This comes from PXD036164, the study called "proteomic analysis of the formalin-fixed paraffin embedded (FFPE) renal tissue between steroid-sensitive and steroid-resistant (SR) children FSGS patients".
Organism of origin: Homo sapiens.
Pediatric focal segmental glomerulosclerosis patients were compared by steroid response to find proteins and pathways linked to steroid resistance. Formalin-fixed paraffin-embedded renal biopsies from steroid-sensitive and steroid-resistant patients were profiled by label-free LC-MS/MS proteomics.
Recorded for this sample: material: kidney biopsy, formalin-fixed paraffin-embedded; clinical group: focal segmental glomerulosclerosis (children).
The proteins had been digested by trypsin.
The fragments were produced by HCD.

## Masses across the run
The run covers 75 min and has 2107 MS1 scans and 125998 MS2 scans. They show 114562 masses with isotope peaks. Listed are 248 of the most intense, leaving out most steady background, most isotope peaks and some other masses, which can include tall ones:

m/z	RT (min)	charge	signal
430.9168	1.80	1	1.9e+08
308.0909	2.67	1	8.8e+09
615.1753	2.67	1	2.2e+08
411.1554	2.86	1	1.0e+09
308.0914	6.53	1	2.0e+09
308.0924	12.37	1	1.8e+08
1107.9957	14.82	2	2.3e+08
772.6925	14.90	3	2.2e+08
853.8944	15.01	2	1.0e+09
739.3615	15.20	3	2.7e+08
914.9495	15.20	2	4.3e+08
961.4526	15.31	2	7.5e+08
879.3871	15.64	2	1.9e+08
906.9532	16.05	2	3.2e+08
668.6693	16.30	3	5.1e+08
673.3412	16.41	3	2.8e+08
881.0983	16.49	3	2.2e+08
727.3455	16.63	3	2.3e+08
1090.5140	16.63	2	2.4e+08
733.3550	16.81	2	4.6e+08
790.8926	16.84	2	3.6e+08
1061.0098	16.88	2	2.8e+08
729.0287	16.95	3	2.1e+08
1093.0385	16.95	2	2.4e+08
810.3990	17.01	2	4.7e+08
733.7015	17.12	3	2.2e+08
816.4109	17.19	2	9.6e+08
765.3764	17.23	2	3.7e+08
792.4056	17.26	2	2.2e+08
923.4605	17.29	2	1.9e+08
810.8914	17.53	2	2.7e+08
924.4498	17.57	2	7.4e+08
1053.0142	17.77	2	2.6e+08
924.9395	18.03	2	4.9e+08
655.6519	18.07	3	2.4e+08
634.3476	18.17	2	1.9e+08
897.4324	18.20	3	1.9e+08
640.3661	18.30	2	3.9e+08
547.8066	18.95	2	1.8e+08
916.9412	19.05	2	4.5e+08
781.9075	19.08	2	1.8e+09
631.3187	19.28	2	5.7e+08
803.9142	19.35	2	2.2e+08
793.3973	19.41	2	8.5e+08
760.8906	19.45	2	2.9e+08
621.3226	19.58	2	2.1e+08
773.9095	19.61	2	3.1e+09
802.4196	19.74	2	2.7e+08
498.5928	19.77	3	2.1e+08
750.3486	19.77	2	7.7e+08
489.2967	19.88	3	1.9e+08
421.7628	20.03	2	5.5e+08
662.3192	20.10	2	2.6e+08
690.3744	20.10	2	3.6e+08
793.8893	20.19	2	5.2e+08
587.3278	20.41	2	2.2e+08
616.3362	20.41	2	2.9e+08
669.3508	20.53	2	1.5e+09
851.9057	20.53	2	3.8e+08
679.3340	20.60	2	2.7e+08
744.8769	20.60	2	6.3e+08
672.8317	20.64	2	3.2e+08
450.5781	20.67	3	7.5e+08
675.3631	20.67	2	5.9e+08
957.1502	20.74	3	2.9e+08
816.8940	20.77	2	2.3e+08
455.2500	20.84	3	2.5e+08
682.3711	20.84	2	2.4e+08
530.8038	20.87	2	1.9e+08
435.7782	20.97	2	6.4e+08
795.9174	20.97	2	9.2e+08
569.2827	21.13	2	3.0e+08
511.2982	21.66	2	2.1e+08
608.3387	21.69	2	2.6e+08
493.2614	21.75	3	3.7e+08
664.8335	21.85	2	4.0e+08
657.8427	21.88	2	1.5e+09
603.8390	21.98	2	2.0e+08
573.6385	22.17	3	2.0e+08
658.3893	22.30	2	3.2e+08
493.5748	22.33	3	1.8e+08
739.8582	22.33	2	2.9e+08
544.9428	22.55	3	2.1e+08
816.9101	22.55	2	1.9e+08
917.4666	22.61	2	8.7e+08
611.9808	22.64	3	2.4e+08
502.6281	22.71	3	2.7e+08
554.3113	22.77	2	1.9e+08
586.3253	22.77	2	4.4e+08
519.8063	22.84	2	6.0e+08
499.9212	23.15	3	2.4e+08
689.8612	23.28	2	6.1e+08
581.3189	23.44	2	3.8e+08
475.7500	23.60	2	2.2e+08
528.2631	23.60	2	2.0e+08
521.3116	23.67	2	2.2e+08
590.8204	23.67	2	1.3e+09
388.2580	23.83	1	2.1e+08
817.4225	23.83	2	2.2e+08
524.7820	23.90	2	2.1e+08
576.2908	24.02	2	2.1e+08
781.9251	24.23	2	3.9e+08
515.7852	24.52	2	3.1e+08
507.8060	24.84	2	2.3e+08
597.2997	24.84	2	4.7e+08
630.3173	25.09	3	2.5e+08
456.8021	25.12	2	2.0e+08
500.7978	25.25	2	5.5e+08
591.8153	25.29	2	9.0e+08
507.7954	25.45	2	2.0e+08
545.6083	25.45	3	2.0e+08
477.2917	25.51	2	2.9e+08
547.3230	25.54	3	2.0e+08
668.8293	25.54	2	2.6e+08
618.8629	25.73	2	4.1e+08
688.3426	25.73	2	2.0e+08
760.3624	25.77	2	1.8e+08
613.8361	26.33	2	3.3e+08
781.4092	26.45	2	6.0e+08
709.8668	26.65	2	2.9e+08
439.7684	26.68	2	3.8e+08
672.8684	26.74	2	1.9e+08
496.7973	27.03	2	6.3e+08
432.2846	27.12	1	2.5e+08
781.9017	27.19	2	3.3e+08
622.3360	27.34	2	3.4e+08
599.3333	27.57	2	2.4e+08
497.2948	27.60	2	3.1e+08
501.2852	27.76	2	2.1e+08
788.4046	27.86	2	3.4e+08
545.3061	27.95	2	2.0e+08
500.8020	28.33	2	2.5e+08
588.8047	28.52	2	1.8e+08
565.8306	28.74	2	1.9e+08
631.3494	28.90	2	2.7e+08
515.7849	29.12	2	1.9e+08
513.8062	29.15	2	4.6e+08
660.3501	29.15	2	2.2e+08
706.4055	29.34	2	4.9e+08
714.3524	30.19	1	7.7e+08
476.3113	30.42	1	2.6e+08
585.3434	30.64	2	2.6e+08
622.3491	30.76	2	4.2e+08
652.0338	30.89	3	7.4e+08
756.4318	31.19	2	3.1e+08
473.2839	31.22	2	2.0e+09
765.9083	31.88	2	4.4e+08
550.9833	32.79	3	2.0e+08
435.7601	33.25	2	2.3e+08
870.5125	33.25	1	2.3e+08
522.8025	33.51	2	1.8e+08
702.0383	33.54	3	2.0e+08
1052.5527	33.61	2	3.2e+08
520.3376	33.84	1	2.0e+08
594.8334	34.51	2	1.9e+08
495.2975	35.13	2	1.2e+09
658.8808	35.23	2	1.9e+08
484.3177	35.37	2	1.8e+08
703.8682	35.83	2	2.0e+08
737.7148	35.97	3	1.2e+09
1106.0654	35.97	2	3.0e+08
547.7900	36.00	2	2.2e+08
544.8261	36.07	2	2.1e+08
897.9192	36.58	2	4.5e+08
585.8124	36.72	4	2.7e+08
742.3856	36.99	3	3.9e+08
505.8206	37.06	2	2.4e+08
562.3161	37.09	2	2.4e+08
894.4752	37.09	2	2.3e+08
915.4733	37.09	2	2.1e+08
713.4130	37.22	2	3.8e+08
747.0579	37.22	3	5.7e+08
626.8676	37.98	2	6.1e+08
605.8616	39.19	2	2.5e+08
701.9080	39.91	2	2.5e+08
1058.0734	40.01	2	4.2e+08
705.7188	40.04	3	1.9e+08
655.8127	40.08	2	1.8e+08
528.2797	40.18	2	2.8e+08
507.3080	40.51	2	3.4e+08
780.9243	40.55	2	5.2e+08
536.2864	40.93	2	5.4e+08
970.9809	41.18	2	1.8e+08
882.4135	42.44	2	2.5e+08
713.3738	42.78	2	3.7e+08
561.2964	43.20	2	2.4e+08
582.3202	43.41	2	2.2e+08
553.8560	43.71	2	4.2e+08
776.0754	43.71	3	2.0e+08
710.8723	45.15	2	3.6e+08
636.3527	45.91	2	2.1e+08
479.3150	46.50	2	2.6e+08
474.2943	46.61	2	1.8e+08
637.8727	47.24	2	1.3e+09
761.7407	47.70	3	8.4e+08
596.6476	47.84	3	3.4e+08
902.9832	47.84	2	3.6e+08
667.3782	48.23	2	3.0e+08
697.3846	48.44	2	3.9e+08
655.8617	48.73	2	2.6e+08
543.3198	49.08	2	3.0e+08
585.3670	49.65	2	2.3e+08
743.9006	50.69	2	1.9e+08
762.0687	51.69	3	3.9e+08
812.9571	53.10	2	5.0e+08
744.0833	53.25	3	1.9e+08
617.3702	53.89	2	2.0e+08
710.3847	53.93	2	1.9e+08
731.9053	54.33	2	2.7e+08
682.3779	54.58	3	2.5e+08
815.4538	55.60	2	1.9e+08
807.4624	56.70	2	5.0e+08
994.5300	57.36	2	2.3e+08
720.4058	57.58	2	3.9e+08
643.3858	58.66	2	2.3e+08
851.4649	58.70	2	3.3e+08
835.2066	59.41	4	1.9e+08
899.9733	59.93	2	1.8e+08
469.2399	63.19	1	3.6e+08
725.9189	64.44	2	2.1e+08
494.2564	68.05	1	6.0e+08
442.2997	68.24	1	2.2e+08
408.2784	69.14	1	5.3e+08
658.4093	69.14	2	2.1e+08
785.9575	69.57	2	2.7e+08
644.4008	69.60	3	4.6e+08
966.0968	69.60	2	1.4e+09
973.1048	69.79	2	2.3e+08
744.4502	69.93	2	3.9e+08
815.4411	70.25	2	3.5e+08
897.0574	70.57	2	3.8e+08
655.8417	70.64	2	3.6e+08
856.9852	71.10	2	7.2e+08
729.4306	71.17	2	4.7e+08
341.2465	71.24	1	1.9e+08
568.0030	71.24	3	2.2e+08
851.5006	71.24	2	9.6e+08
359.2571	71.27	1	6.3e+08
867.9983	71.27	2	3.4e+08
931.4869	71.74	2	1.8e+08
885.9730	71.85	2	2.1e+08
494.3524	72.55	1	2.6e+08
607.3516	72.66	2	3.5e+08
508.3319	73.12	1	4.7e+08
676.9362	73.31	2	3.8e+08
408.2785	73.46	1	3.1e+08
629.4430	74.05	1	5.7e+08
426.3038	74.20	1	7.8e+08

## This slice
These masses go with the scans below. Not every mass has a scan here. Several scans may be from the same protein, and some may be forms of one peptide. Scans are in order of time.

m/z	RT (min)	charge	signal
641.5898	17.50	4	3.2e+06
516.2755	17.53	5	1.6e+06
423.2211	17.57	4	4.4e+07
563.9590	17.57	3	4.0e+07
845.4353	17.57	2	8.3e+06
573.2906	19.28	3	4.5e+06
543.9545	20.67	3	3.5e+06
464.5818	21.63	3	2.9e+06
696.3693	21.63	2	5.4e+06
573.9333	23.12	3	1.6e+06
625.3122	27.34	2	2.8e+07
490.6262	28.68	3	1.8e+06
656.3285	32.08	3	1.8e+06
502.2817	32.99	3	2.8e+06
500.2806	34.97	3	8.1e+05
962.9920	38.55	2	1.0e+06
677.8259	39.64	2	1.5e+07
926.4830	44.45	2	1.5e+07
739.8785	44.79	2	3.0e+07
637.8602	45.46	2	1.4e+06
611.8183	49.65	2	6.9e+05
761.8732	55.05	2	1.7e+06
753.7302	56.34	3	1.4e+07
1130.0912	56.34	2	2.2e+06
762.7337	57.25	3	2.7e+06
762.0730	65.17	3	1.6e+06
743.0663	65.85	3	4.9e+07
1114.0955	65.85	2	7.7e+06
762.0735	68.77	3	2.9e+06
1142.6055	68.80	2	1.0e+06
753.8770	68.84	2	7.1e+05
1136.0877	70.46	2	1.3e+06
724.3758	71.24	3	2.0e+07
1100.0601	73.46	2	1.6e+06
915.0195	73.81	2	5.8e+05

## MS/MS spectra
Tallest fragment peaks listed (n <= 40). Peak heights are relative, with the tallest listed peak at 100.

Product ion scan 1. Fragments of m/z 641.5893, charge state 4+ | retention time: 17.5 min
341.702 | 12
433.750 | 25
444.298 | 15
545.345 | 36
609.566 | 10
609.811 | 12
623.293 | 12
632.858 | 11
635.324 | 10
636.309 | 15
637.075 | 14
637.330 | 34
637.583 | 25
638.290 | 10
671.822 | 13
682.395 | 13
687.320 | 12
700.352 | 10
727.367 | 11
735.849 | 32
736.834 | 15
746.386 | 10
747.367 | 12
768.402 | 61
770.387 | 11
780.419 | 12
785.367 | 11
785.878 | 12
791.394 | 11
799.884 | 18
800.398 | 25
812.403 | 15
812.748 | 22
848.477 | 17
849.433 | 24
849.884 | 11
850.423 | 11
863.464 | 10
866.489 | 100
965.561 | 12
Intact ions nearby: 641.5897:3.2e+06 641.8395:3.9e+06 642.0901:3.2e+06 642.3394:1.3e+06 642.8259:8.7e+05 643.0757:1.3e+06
Peak identities: none made
Suggested sequence: unknown

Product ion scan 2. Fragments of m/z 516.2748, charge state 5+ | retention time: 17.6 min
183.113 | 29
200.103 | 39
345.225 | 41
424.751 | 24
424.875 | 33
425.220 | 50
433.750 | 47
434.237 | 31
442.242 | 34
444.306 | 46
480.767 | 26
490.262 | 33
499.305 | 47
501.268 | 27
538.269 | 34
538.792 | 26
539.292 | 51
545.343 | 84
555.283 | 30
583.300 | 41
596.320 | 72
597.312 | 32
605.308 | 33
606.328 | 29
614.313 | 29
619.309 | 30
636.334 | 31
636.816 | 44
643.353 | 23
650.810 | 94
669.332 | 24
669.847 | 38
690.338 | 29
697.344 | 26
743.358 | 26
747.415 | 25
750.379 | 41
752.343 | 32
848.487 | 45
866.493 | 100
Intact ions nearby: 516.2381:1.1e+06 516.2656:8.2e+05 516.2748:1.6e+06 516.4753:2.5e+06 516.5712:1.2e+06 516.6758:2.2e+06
Peak identities: none made
Suggested sequence: no reliable match

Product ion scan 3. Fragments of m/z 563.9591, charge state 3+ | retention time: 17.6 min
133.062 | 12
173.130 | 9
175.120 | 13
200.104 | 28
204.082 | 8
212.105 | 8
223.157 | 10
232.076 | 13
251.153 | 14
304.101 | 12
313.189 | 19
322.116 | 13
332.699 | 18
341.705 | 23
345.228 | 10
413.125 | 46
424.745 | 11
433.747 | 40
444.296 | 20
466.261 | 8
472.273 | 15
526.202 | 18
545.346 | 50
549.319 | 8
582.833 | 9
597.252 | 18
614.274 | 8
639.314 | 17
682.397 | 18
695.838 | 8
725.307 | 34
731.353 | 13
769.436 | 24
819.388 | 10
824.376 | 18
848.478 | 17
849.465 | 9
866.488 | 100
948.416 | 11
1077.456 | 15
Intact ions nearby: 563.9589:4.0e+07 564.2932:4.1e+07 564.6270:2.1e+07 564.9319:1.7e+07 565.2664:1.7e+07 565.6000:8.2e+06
Peak identities: 175.120: y1 | 345.228: y3 | 444.296: y4 | 545.346: y5 | 682.397: y6 | 341.705: y6^2+ | 769.436: y7 | 866.488: y8 | 433.747: y8^2+ | 582.833: y11^2+ | 472.273: y13^3+ | 413.125: b3 | 597.252: b5 | 725.307: b6 | 824.376: b7 | 332.699: y6-18^2+ | 848.478: y8-18 | 849.465: y8-17 | 424.745: y8-18^2+ | 200.104: internal AQ | 223.157: internal HL-28 | 251.153: internal HL | 313.189: internal LAQ
Suggested sequence: DC[+57.0215]HLAQVPSHTVVAR
P(correct): 99%
Lower-ranked matches: nothing close

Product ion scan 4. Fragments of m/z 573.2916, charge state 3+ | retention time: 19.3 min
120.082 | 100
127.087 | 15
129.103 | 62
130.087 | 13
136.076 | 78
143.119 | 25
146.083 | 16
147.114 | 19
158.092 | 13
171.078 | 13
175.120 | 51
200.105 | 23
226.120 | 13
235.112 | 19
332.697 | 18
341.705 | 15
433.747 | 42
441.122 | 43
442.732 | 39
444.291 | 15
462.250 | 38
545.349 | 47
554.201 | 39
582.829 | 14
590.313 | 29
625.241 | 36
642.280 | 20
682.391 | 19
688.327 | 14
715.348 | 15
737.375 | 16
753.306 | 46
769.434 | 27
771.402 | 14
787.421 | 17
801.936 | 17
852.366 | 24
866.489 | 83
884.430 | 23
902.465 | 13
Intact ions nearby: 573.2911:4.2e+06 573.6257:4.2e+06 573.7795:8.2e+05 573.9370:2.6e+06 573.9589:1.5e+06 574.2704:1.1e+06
Against scan 3, this peptide measures about 28.00 Da heavier. The peaks in common include that scan's y4, y5, y6, y6^2+, y7, y8, y8^2+ and y11^2+. Moved by the same mass: scan 3's b3 to 441.122, b5 to 625.241, b6 to 753.306, b7 to 852.366.
Peak identities: 175.120: y1 | 444.291: y4 | 545.349: y5 | 682.391: y6 | 341.705: y6^2+ | 769.434: y7 | 866.489: y8 | 433.747: y8^2+ | 582.829: y11^2+ | 441.122: b3 | 554.201: b4 | 625.241: b5 | 753.306: b6 | 852.366: b7 | 158.092: y1-17 | 332.697: y6-18^2+ | 200.105: internal AQ
Suggested sequence: [+27.9949]-DC[+57.0215]HLAQVPSHTVVAR
P(correct): 85%
Lower-ranked matches: another sequence or form (confidence 15%)

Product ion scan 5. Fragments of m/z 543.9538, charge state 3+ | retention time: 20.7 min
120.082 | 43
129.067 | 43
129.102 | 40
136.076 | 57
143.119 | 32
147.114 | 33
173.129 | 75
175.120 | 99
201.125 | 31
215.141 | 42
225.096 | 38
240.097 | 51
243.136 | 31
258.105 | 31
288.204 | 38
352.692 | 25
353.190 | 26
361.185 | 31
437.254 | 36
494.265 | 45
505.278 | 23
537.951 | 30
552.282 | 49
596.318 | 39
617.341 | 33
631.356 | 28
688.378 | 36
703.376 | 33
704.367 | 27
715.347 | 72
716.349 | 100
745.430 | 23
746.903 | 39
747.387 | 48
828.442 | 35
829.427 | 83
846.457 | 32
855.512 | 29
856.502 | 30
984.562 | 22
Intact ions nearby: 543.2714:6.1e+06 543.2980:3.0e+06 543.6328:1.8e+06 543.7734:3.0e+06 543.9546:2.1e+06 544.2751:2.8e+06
Peak identities: 175.120: y1 | 361.185: y3 | 617.341: y5 | 688.378: y6 | 596.318: y10^2+ | 703.376: y12^2+ | 746.903: y13^2+ | 225.096: b2 | 715.347: b6 | 537.951: parent-18^3+ | 120.082: immonium F
Suggested sequence: HSTIFENLANK[+14.0157]ADR
P(correct): 85%
Lower-ranked matches: another sequence or form (confidence 15%)

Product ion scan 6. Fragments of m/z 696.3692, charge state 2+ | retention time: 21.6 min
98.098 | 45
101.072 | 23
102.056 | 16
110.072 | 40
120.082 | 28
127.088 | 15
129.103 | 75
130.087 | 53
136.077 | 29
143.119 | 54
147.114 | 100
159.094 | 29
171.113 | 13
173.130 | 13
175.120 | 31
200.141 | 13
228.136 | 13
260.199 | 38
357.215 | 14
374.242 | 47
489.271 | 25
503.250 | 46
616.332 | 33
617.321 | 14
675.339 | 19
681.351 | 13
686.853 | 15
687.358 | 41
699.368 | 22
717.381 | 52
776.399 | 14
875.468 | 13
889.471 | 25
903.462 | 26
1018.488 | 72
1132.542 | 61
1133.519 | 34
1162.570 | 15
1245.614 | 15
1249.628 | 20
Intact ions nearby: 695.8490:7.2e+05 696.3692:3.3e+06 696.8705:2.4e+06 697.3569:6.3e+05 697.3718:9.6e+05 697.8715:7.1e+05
Peak identities: 147.114: y1 | 260.199: y2 | 374.242: y3 | 489.271: y4 | 675.339: y5 | 776.399: y6 | 889.471: y7 | 1162.570: y10 | 1249.628: y11 | 503.250: b5 | 616.332: b6 | 717.381: b7 | 903.462: b8 | 1018.488: b9 | 1132.542: b10 | 1245.614: b11 | 129.103: y1-18 | 130.087: y1-17 | 357.215: y3-17 | 699.368: b7-18 | 875.468: a8 | 687.358: parent-18^2+ | 200.141: internal NL-28 | 228.136: internal NL | 159.094: immonium W
Suggested sequence: K[+14.0157]SASDLTWDNLK
P(correct): 90%
Lower-ranked matches: nothing close

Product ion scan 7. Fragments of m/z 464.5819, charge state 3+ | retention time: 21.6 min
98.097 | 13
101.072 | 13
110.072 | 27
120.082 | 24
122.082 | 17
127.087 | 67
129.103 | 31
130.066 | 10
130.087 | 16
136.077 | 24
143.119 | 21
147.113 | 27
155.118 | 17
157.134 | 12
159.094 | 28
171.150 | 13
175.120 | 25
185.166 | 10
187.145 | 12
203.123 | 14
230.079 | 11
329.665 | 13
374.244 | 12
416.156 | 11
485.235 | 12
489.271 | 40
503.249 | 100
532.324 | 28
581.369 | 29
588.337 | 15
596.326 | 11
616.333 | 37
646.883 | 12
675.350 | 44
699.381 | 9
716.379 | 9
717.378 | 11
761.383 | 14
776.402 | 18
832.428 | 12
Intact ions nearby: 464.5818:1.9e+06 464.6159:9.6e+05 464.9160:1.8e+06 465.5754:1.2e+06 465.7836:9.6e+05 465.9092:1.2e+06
Same neutral mass as scan 6, at another charge and at about the same time. The peaks in common include that scan's b5, b6, b7, y1, y3, y4, y5 and y6.
Peak identities: 147.113: y1 | 374.244: y3 | 489.271: y4 | 675.350: y5 | 776.402: y6 | 503.249: b5 | 616.333: b6 | 717.378: b7 | 129.103: y1-18 | 130.087: y1-17 | 329.665: y5-17^2+ | 485.235: b5-18 | 699.381: b7-18 | 588.337: a6 | 230.079: internal DN | 416.156: internal WDN | 159.094: immonium W
Suggested sequence: K[+14.0157]SASDLTWDNLK
P(correct): 85%
Lower-ranked matches: another sequence or form (confidence 15%)

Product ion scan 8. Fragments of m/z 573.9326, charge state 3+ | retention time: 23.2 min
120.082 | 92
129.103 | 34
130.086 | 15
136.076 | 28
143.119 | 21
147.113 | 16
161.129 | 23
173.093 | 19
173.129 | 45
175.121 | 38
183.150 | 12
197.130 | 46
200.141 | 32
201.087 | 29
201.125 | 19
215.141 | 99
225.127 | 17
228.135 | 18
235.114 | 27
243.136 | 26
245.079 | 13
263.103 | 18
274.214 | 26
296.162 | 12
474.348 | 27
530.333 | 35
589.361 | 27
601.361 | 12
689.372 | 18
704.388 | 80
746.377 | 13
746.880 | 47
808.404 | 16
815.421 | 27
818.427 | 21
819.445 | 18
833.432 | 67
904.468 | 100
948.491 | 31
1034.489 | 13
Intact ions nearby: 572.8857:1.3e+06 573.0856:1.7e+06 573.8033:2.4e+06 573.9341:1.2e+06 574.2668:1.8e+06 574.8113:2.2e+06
Peak identities: 147.113: y1 | 530.333: y5 | 601.361: y6 | 818.427: y8 | 1034.489: y10 | 263.103: b2 | 129.103: y1-18 | 130.086: y1-17 | 120.082: immonium F
Suggested sequence: FDEFFSEGC[+57.0215]APGSK[+14.0157]K
P(correct): 35%
Lower-ranked matches: another sequence or form (confidence 65%)

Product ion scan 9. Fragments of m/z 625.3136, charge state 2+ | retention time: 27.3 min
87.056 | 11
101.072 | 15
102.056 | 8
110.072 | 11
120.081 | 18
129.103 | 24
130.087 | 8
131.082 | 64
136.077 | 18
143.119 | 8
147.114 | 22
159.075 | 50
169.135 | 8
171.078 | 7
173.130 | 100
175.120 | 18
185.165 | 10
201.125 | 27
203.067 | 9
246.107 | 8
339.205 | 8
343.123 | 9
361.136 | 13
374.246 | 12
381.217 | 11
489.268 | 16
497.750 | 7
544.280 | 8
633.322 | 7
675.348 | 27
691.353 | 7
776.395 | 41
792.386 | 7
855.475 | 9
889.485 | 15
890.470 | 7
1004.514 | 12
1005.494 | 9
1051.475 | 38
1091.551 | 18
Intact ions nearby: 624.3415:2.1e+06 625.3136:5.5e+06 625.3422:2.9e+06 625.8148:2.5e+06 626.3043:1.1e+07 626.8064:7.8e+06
Compared with scan 6, the neutral mass is about 142.11 Da lighter. Shared peaks include that scan's y1, y3, y4, y5, y6 and y7. Shifted by that mass: scan 6's b5 to 361.136 (b4 here).
Peak identities: 147.114: y1 | 374.246: y3 | 489.268: y4 | 675.348: y5 | 776.395: y6 | 889.485: y7 | 1004.514: y8 | 1091.551: y9 | 159.075: b2 | 246.107: b3 | 361.136: b4 | 129.103: y1-18 | 130.087: y1-17 | 343.123: b4-18 | 131.082: a2 | 203.067: internal SD | 87.056: immonium N
Suggested sequence: SASDLTWDNLK
P(correct): 99%
Lower-ranked matches: nothing close

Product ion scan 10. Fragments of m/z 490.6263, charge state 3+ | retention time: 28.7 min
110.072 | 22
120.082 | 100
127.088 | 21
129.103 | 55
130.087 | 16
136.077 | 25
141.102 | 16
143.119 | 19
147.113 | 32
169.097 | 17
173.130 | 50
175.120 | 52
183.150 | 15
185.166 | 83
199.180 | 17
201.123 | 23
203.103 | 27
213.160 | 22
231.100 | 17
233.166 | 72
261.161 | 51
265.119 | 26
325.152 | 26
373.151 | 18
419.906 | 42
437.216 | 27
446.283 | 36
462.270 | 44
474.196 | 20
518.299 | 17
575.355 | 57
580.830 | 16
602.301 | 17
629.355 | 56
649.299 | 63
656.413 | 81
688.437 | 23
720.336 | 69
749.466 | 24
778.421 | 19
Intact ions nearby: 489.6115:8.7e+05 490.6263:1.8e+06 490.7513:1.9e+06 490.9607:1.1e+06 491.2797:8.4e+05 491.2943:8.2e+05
Peak identities: none made
Suggested sequence: unassigned

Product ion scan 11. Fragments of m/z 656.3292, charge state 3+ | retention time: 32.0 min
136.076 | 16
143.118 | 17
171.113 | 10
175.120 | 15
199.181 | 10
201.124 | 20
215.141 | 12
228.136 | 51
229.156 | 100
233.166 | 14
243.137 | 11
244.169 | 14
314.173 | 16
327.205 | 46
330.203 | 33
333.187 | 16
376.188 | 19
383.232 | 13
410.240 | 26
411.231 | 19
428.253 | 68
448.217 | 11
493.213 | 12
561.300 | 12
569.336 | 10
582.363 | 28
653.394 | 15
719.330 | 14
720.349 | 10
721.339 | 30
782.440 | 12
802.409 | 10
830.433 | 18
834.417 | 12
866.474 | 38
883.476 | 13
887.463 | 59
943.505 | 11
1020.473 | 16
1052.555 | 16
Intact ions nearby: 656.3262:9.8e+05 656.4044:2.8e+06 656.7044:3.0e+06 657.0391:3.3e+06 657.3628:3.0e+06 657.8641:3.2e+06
Peak identities: 175.120: y1 | 333.187: y3 | 448.217: y4 | 561.300: y5 | 721.339: y6 | 834.417: y7 | 228.136: b2 | 1020.473: b8 | 136.076: immonium Y
Suggested sequence: NLNEK[+14.0157]DYELLC[+57.0215]LDGTR
P(correct): 45%
Lower-ranked matches: NLNEKDYE[+14.0157]LLC[+57.0215]LDGTR (confidence 15%); NLNE[+14.0157]KDYELLC[+57.0215]LDGTR (confidence 15%); NLNEKD[+14.0157]YELLC[+57.0215]LDGTR (confidence 10%)
The site of the modification is ambiguous.

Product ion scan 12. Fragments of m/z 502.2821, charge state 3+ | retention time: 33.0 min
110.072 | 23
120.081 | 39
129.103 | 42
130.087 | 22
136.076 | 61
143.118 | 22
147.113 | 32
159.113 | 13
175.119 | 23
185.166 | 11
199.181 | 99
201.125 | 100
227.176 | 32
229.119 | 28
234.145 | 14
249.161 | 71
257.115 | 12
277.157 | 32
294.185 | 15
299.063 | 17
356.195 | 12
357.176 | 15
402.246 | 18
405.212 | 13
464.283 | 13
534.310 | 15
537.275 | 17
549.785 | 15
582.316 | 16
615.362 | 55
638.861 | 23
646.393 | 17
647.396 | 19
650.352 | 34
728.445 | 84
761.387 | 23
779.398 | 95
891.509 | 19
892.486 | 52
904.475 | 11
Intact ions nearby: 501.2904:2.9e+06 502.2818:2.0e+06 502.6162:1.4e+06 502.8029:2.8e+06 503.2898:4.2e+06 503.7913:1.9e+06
Peak identities: 147.113: y1 | 582.316: y10^2+ | 638.861: y11^2+ | 229.119: b2 | 904.475: b8 | 549.785: b10^2+ | 129.103: y1-18 | 130.087: y1-17 | 201.125: a2 | 405.212: internal FK[+14.0157]D | 110.072: immonium H | 120.081: immonium F
Suggested sequence: DLLFK[+14.0157]DSAHGFLK
P(correct): 40%
Lower-ranked matches: DLLFKD[+14.0157]SAHGFLK (confidence 10%); another sequence or form (confidence 50%)
The site of the modification is ambiguous.

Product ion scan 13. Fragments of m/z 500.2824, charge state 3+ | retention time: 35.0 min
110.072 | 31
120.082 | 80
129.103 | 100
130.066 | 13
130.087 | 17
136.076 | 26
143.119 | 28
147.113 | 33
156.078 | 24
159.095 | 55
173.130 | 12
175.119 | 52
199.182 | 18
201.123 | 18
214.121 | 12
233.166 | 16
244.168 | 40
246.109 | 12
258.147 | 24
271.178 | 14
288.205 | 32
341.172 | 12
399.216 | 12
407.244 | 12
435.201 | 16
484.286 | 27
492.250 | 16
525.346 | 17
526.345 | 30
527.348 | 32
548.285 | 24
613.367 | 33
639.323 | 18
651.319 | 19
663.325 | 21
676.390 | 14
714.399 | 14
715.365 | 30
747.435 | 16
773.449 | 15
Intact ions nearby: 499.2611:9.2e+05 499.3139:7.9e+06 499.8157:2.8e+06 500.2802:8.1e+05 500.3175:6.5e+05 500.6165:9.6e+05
Peak identities: none made
Suggested sequence: none found

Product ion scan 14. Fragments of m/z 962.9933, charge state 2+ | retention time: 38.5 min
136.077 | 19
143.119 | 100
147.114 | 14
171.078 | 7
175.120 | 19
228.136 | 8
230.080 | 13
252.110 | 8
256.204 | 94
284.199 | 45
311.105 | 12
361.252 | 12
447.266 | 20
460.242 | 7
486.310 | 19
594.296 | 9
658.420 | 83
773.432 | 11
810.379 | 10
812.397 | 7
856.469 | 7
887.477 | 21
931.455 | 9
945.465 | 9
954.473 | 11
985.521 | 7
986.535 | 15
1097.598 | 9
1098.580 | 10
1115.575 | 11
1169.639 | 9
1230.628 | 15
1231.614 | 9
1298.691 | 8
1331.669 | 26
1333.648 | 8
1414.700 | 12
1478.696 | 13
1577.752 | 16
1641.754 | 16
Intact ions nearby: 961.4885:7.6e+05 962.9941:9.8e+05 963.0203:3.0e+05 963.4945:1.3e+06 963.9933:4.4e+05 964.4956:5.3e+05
Peak identities: 147.114: y1 | 658.420: y6 | 773.432: y7 | 887.477: y8 | 986.535: y9 | 1115.575: y10 | 1230.628: y11 | 1331.669: y12 | 1478.696: y13 | 1641.754: y14 | 284.199: b2 | 447.266: b3 | 594.296: b4 | 810.379: b6 | 1097.598: y10-18 | 1098.580: y10-17 | 1414.700: y13-64 | 812.397: y14-18^2+ | 143.119: a1 | 256.204: a2 | 954.473: parent-17^2+ | 230.080: internal ND | 311.105: internal YM[+15.9949] | 136.077: immonium Y
Suggested sequence: [+57.0215]-ILYM[+15.9949]TDEVNDPSLTIK
P(correct): 70%
Lower-ranked matches: another sequence or form (confidence 30%)

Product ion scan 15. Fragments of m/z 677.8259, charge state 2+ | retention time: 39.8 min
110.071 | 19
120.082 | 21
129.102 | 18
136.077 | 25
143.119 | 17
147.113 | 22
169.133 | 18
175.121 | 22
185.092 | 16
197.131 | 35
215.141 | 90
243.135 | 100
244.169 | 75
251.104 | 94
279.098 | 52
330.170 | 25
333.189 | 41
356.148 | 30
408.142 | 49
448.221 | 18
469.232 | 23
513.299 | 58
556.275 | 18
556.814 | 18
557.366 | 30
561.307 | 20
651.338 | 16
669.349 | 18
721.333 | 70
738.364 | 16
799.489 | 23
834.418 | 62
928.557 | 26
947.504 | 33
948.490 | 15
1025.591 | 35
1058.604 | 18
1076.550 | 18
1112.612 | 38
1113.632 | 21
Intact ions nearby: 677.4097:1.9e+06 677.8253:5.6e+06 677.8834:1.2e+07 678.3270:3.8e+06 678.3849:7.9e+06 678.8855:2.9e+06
Peak identities: 175.121: y1 | 333.189: y3 | 448.221: y4 | 561.307: y5 | 721.333: y6 | 834.418: y7 | 947.504: y8 | 1076.550: y9 | 279.098: b2 | 408.142: b3 | 251.104: a2 | 136.077: immonium Y
Suggested sequence: DYELLC[+57.0215]LDGTR
P(correct): 99%
Lower-ranked matches: nothing close

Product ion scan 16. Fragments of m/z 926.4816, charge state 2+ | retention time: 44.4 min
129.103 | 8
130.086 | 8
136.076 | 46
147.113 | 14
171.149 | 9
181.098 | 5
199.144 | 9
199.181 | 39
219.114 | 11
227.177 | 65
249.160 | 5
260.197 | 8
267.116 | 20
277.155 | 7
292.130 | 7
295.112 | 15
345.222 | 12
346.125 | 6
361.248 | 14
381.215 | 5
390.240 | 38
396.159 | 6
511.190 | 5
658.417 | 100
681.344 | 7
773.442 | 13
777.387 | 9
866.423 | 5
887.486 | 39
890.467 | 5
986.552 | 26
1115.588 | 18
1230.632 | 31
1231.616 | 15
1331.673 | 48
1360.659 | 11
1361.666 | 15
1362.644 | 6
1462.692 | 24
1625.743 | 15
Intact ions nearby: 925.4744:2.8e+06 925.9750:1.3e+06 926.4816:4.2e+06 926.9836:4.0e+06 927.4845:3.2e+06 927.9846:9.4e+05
Peak identities: 147.113: y1 | 260.197: y2 | 361.248: y3 | 658.417: y6 | 773.442: y7 | 887.486: y8 | 986.552: y9 | 1115.588: y10 | 1230.632: y11 | 1331.673: y12 | 1462.692: y13 | 227.177: b2 | 390.240: b3 | 129.103: y1-18 | 130.086: y1-17 | 199.181: a2 | 249.160: internal LY-28 | 267.116: internal YM-28 | 277.155: internal LY | 295.112: internal YM | 346.125: internal TDE | 396.159: internal YMT | 511.190: internal YMTD | 136.076: immonium Y
Suggested sequence: ILYMTDEVNDPSLTIK
P(correct): 99%
Lower-ranked matches: nothing close

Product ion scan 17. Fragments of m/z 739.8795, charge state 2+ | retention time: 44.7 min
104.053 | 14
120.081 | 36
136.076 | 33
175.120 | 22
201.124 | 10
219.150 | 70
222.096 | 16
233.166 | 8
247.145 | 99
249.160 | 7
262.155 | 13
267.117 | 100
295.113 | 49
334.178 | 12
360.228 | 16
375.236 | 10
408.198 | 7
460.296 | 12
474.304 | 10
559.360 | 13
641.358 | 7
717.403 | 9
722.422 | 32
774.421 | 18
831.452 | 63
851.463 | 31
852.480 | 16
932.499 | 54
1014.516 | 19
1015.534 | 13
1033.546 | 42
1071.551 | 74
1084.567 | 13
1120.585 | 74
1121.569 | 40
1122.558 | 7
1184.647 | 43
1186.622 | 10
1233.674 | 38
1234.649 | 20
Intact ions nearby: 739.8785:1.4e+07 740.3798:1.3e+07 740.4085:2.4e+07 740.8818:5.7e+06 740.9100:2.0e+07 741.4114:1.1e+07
Peak identities: 175.120: y1 | 460.296: y4 | 559.360: y5 | 722.422: y6 | 851.463: y7 | 1014.516: y8 | 1071.551: y9 | 1184.647: y10 | 295.113: b2 | 408.198: b3 | 267.117: a2 | 334.178: internal YLG | 104.053: immonium M | 136.076: immonium Y
Suggested sequence: MYLGYEYVTAIR
P(correct): 99%
Lower-ranked matches: nothing close
Probably co-isolated: VFLSTTGGGWVISR [z=2] - 247.145: b2 | 262.155: y2 | 360.228: b3 | 375.236: y3 | 474.304: y4 | 831.452: y8 | 932.499: y9 | 1033.546: y10 | 1120.585: y11 | 1233.674: y12

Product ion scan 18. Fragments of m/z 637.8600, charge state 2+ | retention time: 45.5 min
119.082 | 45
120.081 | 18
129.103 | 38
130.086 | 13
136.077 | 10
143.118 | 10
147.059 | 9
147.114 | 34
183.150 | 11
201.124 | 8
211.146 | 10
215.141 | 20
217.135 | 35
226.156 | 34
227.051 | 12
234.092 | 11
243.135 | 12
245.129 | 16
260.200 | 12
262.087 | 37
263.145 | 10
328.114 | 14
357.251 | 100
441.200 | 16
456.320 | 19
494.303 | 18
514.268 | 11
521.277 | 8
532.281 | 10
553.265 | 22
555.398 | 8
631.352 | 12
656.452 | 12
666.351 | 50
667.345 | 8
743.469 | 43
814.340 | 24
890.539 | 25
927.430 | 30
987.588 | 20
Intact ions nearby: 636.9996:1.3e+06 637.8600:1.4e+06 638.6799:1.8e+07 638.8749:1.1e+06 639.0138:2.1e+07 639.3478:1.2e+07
Peak identities: 147.114: y1 | 521.277: y4 | 243.135: b2 | 129.103: y1-18 | 130.086: y1-17 | 215.141: a2
Suggested sequence: LEEGVLLSWTK
P(correct): 90%
Lower-ranked matches: nothing close
Probably co-isolated: TC[+57.0215]PKPDDLPFSTVVPLK [z=3] - 262.087: b2 | 357.251: y3 | 456.320: y4 | 743.469: y7 | 814.340: b7 | 890.539: y8 | 927.430: b8 | 987.588: y9

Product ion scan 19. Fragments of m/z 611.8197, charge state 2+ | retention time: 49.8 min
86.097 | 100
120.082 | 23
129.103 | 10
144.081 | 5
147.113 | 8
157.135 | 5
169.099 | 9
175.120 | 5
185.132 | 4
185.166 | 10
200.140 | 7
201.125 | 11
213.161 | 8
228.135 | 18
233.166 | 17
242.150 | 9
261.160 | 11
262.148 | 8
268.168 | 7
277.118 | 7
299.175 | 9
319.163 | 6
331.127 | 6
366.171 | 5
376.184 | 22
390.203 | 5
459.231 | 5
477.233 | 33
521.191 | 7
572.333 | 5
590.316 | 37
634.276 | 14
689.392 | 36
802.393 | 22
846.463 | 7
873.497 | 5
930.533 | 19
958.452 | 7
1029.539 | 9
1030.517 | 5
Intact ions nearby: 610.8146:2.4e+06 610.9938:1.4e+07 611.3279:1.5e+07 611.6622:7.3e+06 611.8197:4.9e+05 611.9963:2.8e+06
Peak identities: none made
Suggested sequence: no confident match

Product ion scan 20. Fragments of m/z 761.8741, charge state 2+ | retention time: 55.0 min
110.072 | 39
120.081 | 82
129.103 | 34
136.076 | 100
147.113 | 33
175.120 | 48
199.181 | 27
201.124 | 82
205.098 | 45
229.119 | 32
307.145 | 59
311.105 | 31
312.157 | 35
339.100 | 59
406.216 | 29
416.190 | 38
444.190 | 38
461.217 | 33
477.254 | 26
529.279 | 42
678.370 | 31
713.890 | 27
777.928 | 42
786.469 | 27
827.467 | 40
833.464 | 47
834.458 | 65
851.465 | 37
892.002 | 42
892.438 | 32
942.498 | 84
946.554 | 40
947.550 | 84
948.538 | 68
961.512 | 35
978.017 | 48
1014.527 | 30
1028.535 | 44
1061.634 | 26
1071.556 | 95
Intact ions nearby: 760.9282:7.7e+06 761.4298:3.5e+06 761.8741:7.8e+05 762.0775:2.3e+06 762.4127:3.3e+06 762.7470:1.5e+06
Peak identities: 175.120: y1 | 851.465: y7 | 1014.527: y8 | 1071.556: y9 | 339.100: b2 | 833.464: y7-18 | 311.105: a2 | 136.076: immonium Y
Suggested sequence: [+27.9949]-M[+15.9949]YLGYEYVTAIR
P(correct): 35%
Lower-ranked matches: another sequence or form (confidence 65%)

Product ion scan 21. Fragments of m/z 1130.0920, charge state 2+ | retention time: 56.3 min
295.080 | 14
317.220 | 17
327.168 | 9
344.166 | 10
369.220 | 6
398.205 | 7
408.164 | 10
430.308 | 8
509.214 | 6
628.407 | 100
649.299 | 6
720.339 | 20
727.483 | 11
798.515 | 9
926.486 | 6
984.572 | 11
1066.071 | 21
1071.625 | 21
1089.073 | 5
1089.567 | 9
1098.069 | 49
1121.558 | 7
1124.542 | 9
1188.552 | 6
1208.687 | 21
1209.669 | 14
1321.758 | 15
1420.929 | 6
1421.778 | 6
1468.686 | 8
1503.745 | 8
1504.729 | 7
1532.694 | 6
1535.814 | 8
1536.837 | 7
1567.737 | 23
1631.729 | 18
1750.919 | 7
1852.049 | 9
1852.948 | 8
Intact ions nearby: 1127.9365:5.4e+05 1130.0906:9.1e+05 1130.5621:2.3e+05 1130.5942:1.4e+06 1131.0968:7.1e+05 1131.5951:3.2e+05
Peak identities: 317.220: y3 | 430.308: y4 | 628.407: y6 | 727.483: y7 | 798.515: y8 | 1071.625: y10 | 1208.687: y11 | 1321.758: y12 | 295.080: b2 | 408.164: b3 | 509.214: b4 | 1188.552: b10 | 1532.694: b13 | 344.166: b3-64 | 1124.542: b10-64 | 1121.558: parent-17^2+
Suggested sequence: M[+15.9949]M[+15.9949]ITSQDVLHSWAVPTLGLK
P(correct): 99%
Lower-ranked matches: nothing close

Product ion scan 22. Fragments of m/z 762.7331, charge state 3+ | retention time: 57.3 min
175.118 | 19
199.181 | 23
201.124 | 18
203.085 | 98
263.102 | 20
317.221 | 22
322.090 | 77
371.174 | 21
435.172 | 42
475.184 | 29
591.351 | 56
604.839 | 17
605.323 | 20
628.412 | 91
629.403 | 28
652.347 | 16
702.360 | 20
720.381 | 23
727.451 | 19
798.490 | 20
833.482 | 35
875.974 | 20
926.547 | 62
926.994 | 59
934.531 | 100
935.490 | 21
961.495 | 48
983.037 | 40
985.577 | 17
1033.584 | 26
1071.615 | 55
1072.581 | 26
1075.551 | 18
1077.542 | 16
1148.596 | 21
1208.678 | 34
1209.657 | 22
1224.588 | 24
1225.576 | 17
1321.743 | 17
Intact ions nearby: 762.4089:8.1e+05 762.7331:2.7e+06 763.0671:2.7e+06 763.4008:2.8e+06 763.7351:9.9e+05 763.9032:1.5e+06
Peak identities: 317.221: y3 | 628.412: y6 | 1071.615: y10 | 1208.678: y11 | 604.839: y11^2+ | 1321.743: y12 | 875.974: y16^2+ | 983.037: y18^2+ | 322.090: b2 | 435.172: b3 | 371.174: b3-64
Suggested sequence: [+43.0058]-MM[+15.9949]ITSQDVLHSWAVPTLGLK
P(correct): 20%
Lower-ranked matches: [+43.0058]-M[+15.9949]MITSQDVLHSWAVPTLGLK (confidence 20%); another sequence or form (confidence 60%)
The site of the modification is ambiguous.

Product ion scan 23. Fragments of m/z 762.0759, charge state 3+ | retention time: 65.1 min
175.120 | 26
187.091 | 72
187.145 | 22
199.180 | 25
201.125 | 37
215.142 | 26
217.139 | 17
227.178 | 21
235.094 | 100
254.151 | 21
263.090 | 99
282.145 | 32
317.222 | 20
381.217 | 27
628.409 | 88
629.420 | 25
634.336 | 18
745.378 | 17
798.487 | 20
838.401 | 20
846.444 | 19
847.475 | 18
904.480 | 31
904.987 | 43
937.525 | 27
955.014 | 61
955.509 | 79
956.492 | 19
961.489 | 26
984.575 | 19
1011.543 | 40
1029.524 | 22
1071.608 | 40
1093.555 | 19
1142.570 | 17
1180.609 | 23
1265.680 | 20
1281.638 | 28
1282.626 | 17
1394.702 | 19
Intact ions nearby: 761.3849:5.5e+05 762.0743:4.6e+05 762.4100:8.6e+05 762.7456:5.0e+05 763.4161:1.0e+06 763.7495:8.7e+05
Peak identities: 317.222: y3 | 628.409: y6 | 798.487: y8 | 984.575: y9 | 1071.608: y10 | 1265.680: y11 | 904.480: y16^2+ | 955.014: y17^2+ | 1011.543: y18^2+ | 263.090: b2 | 235.094: a2 | 904.987: y16^2+ 13C | 955.509: y17^2+ 13C
Suggested sequence: MMITSQDVLH[+57.0215]SWAVPTLGLK
P(correct): 40%
Lower-ranked matches: another sequence or form (confidence 60%)

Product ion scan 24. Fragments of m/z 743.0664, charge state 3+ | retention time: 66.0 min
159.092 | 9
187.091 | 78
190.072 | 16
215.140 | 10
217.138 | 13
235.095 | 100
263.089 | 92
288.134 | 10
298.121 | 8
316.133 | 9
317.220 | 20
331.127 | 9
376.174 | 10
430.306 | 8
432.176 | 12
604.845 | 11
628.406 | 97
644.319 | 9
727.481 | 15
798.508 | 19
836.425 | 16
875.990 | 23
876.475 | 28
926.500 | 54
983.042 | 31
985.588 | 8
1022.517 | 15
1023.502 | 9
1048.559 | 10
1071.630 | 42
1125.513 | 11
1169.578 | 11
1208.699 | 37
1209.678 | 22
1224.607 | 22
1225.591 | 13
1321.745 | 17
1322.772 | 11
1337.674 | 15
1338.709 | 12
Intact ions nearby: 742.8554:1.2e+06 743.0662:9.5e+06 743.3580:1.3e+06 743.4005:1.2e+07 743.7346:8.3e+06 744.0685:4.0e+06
Against scan 21, the neutral mass is about 31.99 Da lighter. Shared peaks include that scan's y3, y4, y6, y7, y8, y10, y11 and y12. Moved by the same mass: scan 21's b2 to 263.089, b3 to 376.174.
Peak identities: 317.220: y3 | 430.306: y4 | 628.406: y6 | 727.481: y7 | 798.508: y8 | 1071.630: y10 | 1208.699: y11 | 604.845: y11^2+ | 1321.745: y12 | 875.990: y16^2+ | 926.500: y17^2+ | 983.042: y18^2+ | 1048.559: y19^2+ | 263.089: b2 | 376.174: b3 | 1225.591: b11-18 | 235.095: a2 | 215.140: internal IT | 331.127: internal SQD | 432.176: internal TSQD | 159.092: immonium W
Suggested sequence: MMITSQDVLHSWAVPTLGLK
P(correct): 99%
Lower-ranked matches: nothing close

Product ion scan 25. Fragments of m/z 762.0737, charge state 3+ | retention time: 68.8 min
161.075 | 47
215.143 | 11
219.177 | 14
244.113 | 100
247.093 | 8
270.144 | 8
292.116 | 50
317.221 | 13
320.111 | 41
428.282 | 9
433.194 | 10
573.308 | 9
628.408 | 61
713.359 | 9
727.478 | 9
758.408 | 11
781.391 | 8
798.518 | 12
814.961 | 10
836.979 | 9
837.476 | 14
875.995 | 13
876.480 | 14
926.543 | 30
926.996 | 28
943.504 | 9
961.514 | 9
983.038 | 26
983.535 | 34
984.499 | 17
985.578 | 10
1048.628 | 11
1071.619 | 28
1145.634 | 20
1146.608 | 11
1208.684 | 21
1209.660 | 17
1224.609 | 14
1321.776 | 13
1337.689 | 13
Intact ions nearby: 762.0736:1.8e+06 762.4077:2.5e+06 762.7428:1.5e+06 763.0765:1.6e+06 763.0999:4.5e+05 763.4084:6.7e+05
Against scan 24, this peptide measures about 57.02 Da heavier. The peaks in common include scan 24's y3, y6, y7, y8, y10, y11, y16^2+ and y18^2+. Moved by the same mass: scan 24's b2 to 320.111, b3 to 433.194.
Peak identities: 317.221: y3 | 628.408: y6 | 727.478: y7 | 798.518: y8 | 1071.619: y10 | 1208.684: y11 | 1321.776: y12 | 875.995: y16^2+ | 983.038: y18^2+ | 320.111: b2 | 433.194: b3 | 984.499: b17^2+ | 161.075: a1 | 292.116: a2 | 215.143: internal IT | 983.535: y18^2+ 13C
Suggested sequence: [+57.0215]-MMITSQDVLHSWAVPTLGLK
P(correct): 55%
Lower-ranked matches: MM[+57.0215]ITSQDVLHSWAVPTLGLK (confidence 10%); M[+57.0215]MITSQDVLHSWAVPTLGLK (confidence 5%); another sequence or form (confidence 30%)
The site of the modification is ambiguous.

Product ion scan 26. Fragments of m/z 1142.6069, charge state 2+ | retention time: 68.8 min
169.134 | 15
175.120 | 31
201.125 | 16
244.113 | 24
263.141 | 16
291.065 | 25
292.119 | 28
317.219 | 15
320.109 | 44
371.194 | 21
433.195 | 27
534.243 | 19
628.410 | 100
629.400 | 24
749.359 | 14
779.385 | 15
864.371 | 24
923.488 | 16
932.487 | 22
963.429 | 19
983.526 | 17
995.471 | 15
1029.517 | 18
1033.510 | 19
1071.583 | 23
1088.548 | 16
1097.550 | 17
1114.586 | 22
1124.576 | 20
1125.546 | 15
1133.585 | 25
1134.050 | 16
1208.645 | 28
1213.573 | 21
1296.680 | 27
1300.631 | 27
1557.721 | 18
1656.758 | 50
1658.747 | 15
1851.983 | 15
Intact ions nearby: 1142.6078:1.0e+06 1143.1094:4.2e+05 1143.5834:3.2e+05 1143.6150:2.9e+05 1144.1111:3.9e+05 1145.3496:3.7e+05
Peak identities: 317.219: y3 | 628.410: y6 | 320.109: b2 | 433.195: b3 | 534.243: b4 | 963.429: b8 | 1213.573: b10 | 1557.721: b13 | 292.119: a2 | 1133.585: parent-18^2+
Suggested sequence: [+57.0215]-MMITSQDVLHSWAVPTLGLK
P(correct): 35%
Lower-ranked matches: another sequence or form (confidence 65%)

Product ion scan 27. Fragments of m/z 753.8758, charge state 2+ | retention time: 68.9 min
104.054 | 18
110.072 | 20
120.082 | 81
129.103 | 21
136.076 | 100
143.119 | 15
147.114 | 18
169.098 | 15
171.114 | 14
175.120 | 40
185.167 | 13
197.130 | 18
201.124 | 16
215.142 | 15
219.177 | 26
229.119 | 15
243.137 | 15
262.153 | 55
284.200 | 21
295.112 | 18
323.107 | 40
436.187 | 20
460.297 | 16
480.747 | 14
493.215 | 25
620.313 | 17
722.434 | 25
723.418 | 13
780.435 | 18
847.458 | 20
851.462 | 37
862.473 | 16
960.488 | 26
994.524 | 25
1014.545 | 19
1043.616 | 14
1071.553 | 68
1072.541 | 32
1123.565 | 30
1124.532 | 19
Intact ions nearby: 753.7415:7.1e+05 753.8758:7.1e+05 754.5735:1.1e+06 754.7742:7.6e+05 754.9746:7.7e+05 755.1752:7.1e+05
Relative to scan 17, this peptide measures about 27.99 Da heavier. Recurring here: that scan's y1, y4, y6, y7 and y9. Shifted by that mass: scan 17's b2 to 323.107, b3 to 436.187.
Peak identities: 175.120: y1 | 460.297: y4 | 722.434: y6 | 851.462: y7 | 1014.545: y8 | 1071.553: y9 | 323.107: b2 | 436.187: b3 | 493.215: b4 | 295.112: a2 | 143.119: internal LG-28 | 171.114: internal LG | 201.124: internal VT | 104.054: immonium M | 136.076: immonium Y
Suggested sequence: [+27.9949]-MYLGYEYVTAIR
P(correct): 85%
Lower-ranked matches: another sequence or form (confidence 15%)

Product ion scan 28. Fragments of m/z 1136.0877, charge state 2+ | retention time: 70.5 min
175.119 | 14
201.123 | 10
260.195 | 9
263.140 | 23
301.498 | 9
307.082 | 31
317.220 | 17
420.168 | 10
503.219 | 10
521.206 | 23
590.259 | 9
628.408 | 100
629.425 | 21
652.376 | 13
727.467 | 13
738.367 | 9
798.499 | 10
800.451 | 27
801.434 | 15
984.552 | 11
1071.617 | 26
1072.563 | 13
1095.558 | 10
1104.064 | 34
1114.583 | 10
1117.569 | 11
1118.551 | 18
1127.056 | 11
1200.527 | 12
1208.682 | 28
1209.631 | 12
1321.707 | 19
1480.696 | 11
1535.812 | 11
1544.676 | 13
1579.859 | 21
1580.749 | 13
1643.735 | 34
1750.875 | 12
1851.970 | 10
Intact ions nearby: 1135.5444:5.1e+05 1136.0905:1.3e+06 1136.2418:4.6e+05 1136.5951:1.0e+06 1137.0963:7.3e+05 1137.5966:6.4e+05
Relative to scan 21, the neutral mass is about 11.99 Da heavier. Recurring here: scan 21's y3, y6, y7, y8, y10 and y11. Moved by the same mass: scan 21's b4 to 521.206, b10 to 1200.527, b13 to 1544.676.
Peak identities: 260.195: y2 | 317.220: y3 | 628.408: y6 | 727.467: y7 | 798.499: y8 | 1071.617: y10 | 1208.682: y11 | 1851.970: y17 | 307.082: b2 | 420.168: b3 | 521.206: b4 | 1200.527: b10 | 1544.676: b13 | 1643.735: b14 | 652.376: y12-18^2+ | 1127.056: parent-18^2+
Suggested sequence: [+27.9949]-MM[+15.9949]ITSQDVLHSWAVPTLGLK
P(correct): 55%
Lower-ranked matches: [+27.9949]-M[+15.9949]MITSQDVLHSWAVPTLGLK (confidence 35%)
The site of the modification is ambiguous.

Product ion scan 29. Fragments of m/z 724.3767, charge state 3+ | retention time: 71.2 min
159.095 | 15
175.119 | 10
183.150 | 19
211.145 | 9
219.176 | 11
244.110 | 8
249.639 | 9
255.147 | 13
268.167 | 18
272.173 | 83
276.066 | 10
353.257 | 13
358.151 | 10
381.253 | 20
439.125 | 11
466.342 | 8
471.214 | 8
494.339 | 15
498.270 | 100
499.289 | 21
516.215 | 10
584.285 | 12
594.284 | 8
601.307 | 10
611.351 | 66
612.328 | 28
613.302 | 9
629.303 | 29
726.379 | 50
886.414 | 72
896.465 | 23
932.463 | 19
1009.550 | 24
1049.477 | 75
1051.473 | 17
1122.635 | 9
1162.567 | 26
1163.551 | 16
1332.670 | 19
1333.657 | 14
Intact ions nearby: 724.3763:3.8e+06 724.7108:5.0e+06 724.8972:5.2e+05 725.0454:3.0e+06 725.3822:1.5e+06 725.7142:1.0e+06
Peak identities: 175.119: y1 | 272.173: y2 | 498.270: y4 | 249.639: y4^2+ | 611.351: y5 | 726.379: y6 | 886.414: y7 | 1049.477: y8 | 1162.567: y9 | 1332.670: y11 | 516.215: b5 | 629.303: b6 | 896.465: b9 | 1009.550: b10 | 1122.635: b11 | 255.147: y2-17 | 183.150: internal IP-28 | 211.145: internal IP | 244.110: internal GW | 268.167: internal PIG | 276.066: internal C[+57.0215]D | 358.151: internal GWN | 381.253: internal IPIG | 494.339: internal PIGLL
Suggested sequence: SAGWNIPIGLLYC[+57.0215]DLPEPR
P(correct): 99%
Lower-ranked matches: nothing close

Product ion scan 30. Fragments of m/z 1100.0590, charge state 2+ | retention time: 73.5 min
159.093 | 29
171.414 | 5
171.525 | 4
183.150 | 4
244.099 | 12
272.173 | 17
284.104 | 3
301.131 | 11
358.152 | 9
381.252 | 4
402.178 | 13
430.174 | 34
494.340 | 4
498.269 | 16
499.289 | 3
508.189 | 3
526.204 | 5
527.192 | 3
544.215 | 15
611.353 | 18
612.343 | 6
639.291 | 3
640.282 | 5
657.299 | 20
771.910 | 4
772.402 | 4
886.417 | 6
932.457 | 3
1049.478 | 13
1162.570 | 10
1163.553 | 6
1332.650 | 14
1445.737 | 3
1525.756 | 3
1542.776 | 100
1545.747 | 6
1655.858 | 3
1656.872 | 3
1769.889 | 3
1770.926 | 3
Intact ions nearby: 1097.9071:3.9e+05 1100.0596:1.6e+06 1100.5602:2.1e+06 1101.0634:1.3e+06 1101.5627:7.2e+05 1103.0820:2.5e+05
Compared with scan 29, this peptide measures about 28.00 Da heavier. Recurring here: that scan's y2, y4, y5, y7, y8, y9 and y11. Moved by the same mass: that scan's b5 to 544.215, b6 to 657.299.
Peak identities: 272.173: y2 | 498.269: y4 | 611.353: y5 | 886.417: y7 | 1049.478: y8 | 1162.570: y9 | 1332.650: y11 | 1445.737: y12 | 1542.776: y13 | 771.910: y13^2+ | 1655.858: y14 | 430.174: b4 | 544.215: b5 | 657.299: b6 | 1525.756: y13-17 | 526.204: b5-18 | 527.192: b5-17 | 639.291: b6-18 | 640.282: b6-17 | 402.178: a4 | 301.131: internal WN | 358.152: internal GWN | 381.252: internal IPIG | 159.093: immonium W | 1656.872: y14 13C
Suggested sequence: [+27.9949]-SAGWNIPIGLLYC[+57.0215]DLPEPR
P(correct): 85%
Lower-ranked matches: another sequence or form (confidence 15%)

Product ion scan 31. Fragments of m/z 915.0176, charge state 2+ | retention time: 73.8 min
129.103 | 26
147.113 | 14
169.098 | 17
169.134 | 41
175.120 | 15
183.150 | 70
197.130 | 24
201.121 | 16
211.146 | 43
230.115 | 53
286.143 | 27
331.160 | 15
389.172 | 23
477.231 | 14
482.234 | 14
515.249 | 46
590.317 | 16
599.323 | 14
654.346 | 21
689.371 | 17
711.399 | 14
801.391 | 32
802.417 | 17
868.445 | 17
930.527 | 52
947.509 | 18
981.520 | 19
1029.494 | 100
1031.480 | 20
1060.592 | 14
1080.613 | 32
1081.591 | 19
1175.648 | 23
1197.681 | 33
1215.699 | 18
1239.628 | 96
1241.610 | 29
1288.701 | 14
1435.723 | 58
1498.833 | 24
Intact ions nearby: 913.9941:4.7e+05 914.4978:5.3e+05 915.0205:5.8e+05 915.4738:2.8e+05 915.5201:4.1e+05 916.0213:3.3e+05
Peak identities: 147.113: y1 | 947.509: y9 | 1060.592: y10 | 1175.648: y11 | 1288.701: y12 | 1498.833: y14 | 230.115: b2 | 331.160: b3 | 201.121: y2-17
Suggested sequence: TQTPLLDLMSDALVLAK
P(correct): 85%
Lower-ranked matches: another sequence or form (confidence 15%)

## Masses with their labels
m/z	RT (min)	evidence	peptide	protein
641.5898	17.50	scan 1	unlabelled	-
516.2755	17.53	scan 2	unlabelled	-
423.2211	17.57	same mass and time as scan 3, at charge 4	DC[+57.0215]HLAQVPSHTVVAR	TF
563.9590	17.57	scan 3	DC[+57.0215]HLAQVPSHTVVAR	TF
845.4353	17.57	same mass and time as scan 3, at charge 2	DC[+57.0215]HLAQVPSHTVVAR	TF
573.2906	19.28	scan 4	[+27.9949]-DC[+57.0215]HLAQVPSHTVVAR	TF
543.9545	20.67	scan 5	HSTIFENLANK[+14.0157]ADR	TF
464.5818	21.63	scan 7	K[+14.0157]SASDLTWDNLK	TF
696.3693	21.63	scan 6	K[+14.0157]SASDLTWDNLK	TF
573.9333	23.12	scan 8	FDEFFSEGC[+57.0215]APGSK[+14.0157]K (only a guess)	TF, if the peptide is right
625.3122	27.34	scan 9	SASDLTWDNLK	TF
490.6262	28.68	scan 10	unlabelled	-
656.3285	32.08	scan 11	NLNEK[+14.0157]DYELLC[+57.0215]LDGTR (site uncertain)	TF
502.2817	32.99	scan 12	DLLFK[+14.0157]DSAHGFLK (only a guess)	TF, if the peptide is right
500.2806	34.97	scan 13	unlabelled	-
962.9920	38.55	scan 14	[+57.0215]-ILYM[+15.9949]TDEVNDPSLTIK (uncertain)	MT-CO2, if the peptide is right
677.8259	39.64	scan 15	DYELLC[+57.0215]LDGTR	TF
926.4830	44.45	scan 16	ILYMTDEVNDPSLTIK	MT-CO2
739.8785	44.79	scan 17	MYLGYEYVTAIR	TF
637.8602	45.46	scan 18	LEEGVLLSWTK	HKDC1
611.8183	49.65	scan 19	unlabelled	-
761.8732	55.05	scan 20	[+27.9949]-M[+15.9949]YLGYEYVTAIR (only a guess)	TF, if the peptide is right
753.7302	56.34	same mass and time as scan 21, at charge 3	M[+15.9949]M[+15.9949]ITSQDVLHSWAVPTLGLK	MT-CO2
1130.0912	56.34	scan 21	M[+15.9949]M[+15.9949]ITSQDVLHSWAVPTLGLK	MT-CO2
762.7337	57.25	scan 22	[+43.0058]-MM[+15.9949]ITSQDVLHSWAVPTLGLK (only a guess)	MT-CO2, if the peptide is right
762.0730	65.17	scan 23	MMITSQDVLH[+57.0215]SWAVPTLGLK (only a guess)	MT-CO2, if the peptide is right
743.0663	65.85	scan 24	MMITSQDVLHSWAVPTLGLK	MT-CO2
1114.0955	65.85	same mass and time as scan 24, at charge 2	MMITSQDVLHSWAVPTLGLK	MT-CO2
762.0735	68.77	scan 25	[+57.0215]-MMITSQDVLHSWAVPTLGLK (uncertain)	MT-CO2, if the peptide is right
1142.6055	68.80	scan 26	[+57.0215]-MMITSQDVLHSWAVPTLGLK (only a guess)	MT-CO2, if the peptide is right
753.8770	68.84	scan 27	[+27.9949]-MYLGYEYVTAIR	TF
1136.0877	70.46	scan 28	[+27.9949]-MM[+15.9949]ITSQDVLHSWAVPTLGLK (site uncertain)	MT-CO2
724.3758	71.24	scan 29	SAGWNIPIGLLYC[+57.0215]DLPEPR	TF
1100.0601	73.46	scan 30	[+27.9949]-SAGWNIPIGLLYC[+57.0215]DLPEPR	TF
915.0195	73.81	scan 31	TQTPLLDLMSDALVLAK	NMT1

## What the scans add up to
- Scans 3, 4, 5, 6, 7, 9, 11, 15, 17, 27, 29 and 30: 8 peptides of Serotransferrin (TF, P02787). These scans cover residues 144-162, 226-239, 259-273, 332-343, 453-464 and 572-587 of its 698 residues. Scans 8, 12 and 20 may belong here too.
- Scans 16, 21, 24 and 28: 2 peptides of Cytochrome c oxidase subunit 2 (MT-CO2, P00403). These scans cover residues 83-98 and 152-171 of its 227 residues. Scans 14, 22, 23, 25 and 26 may belong here too.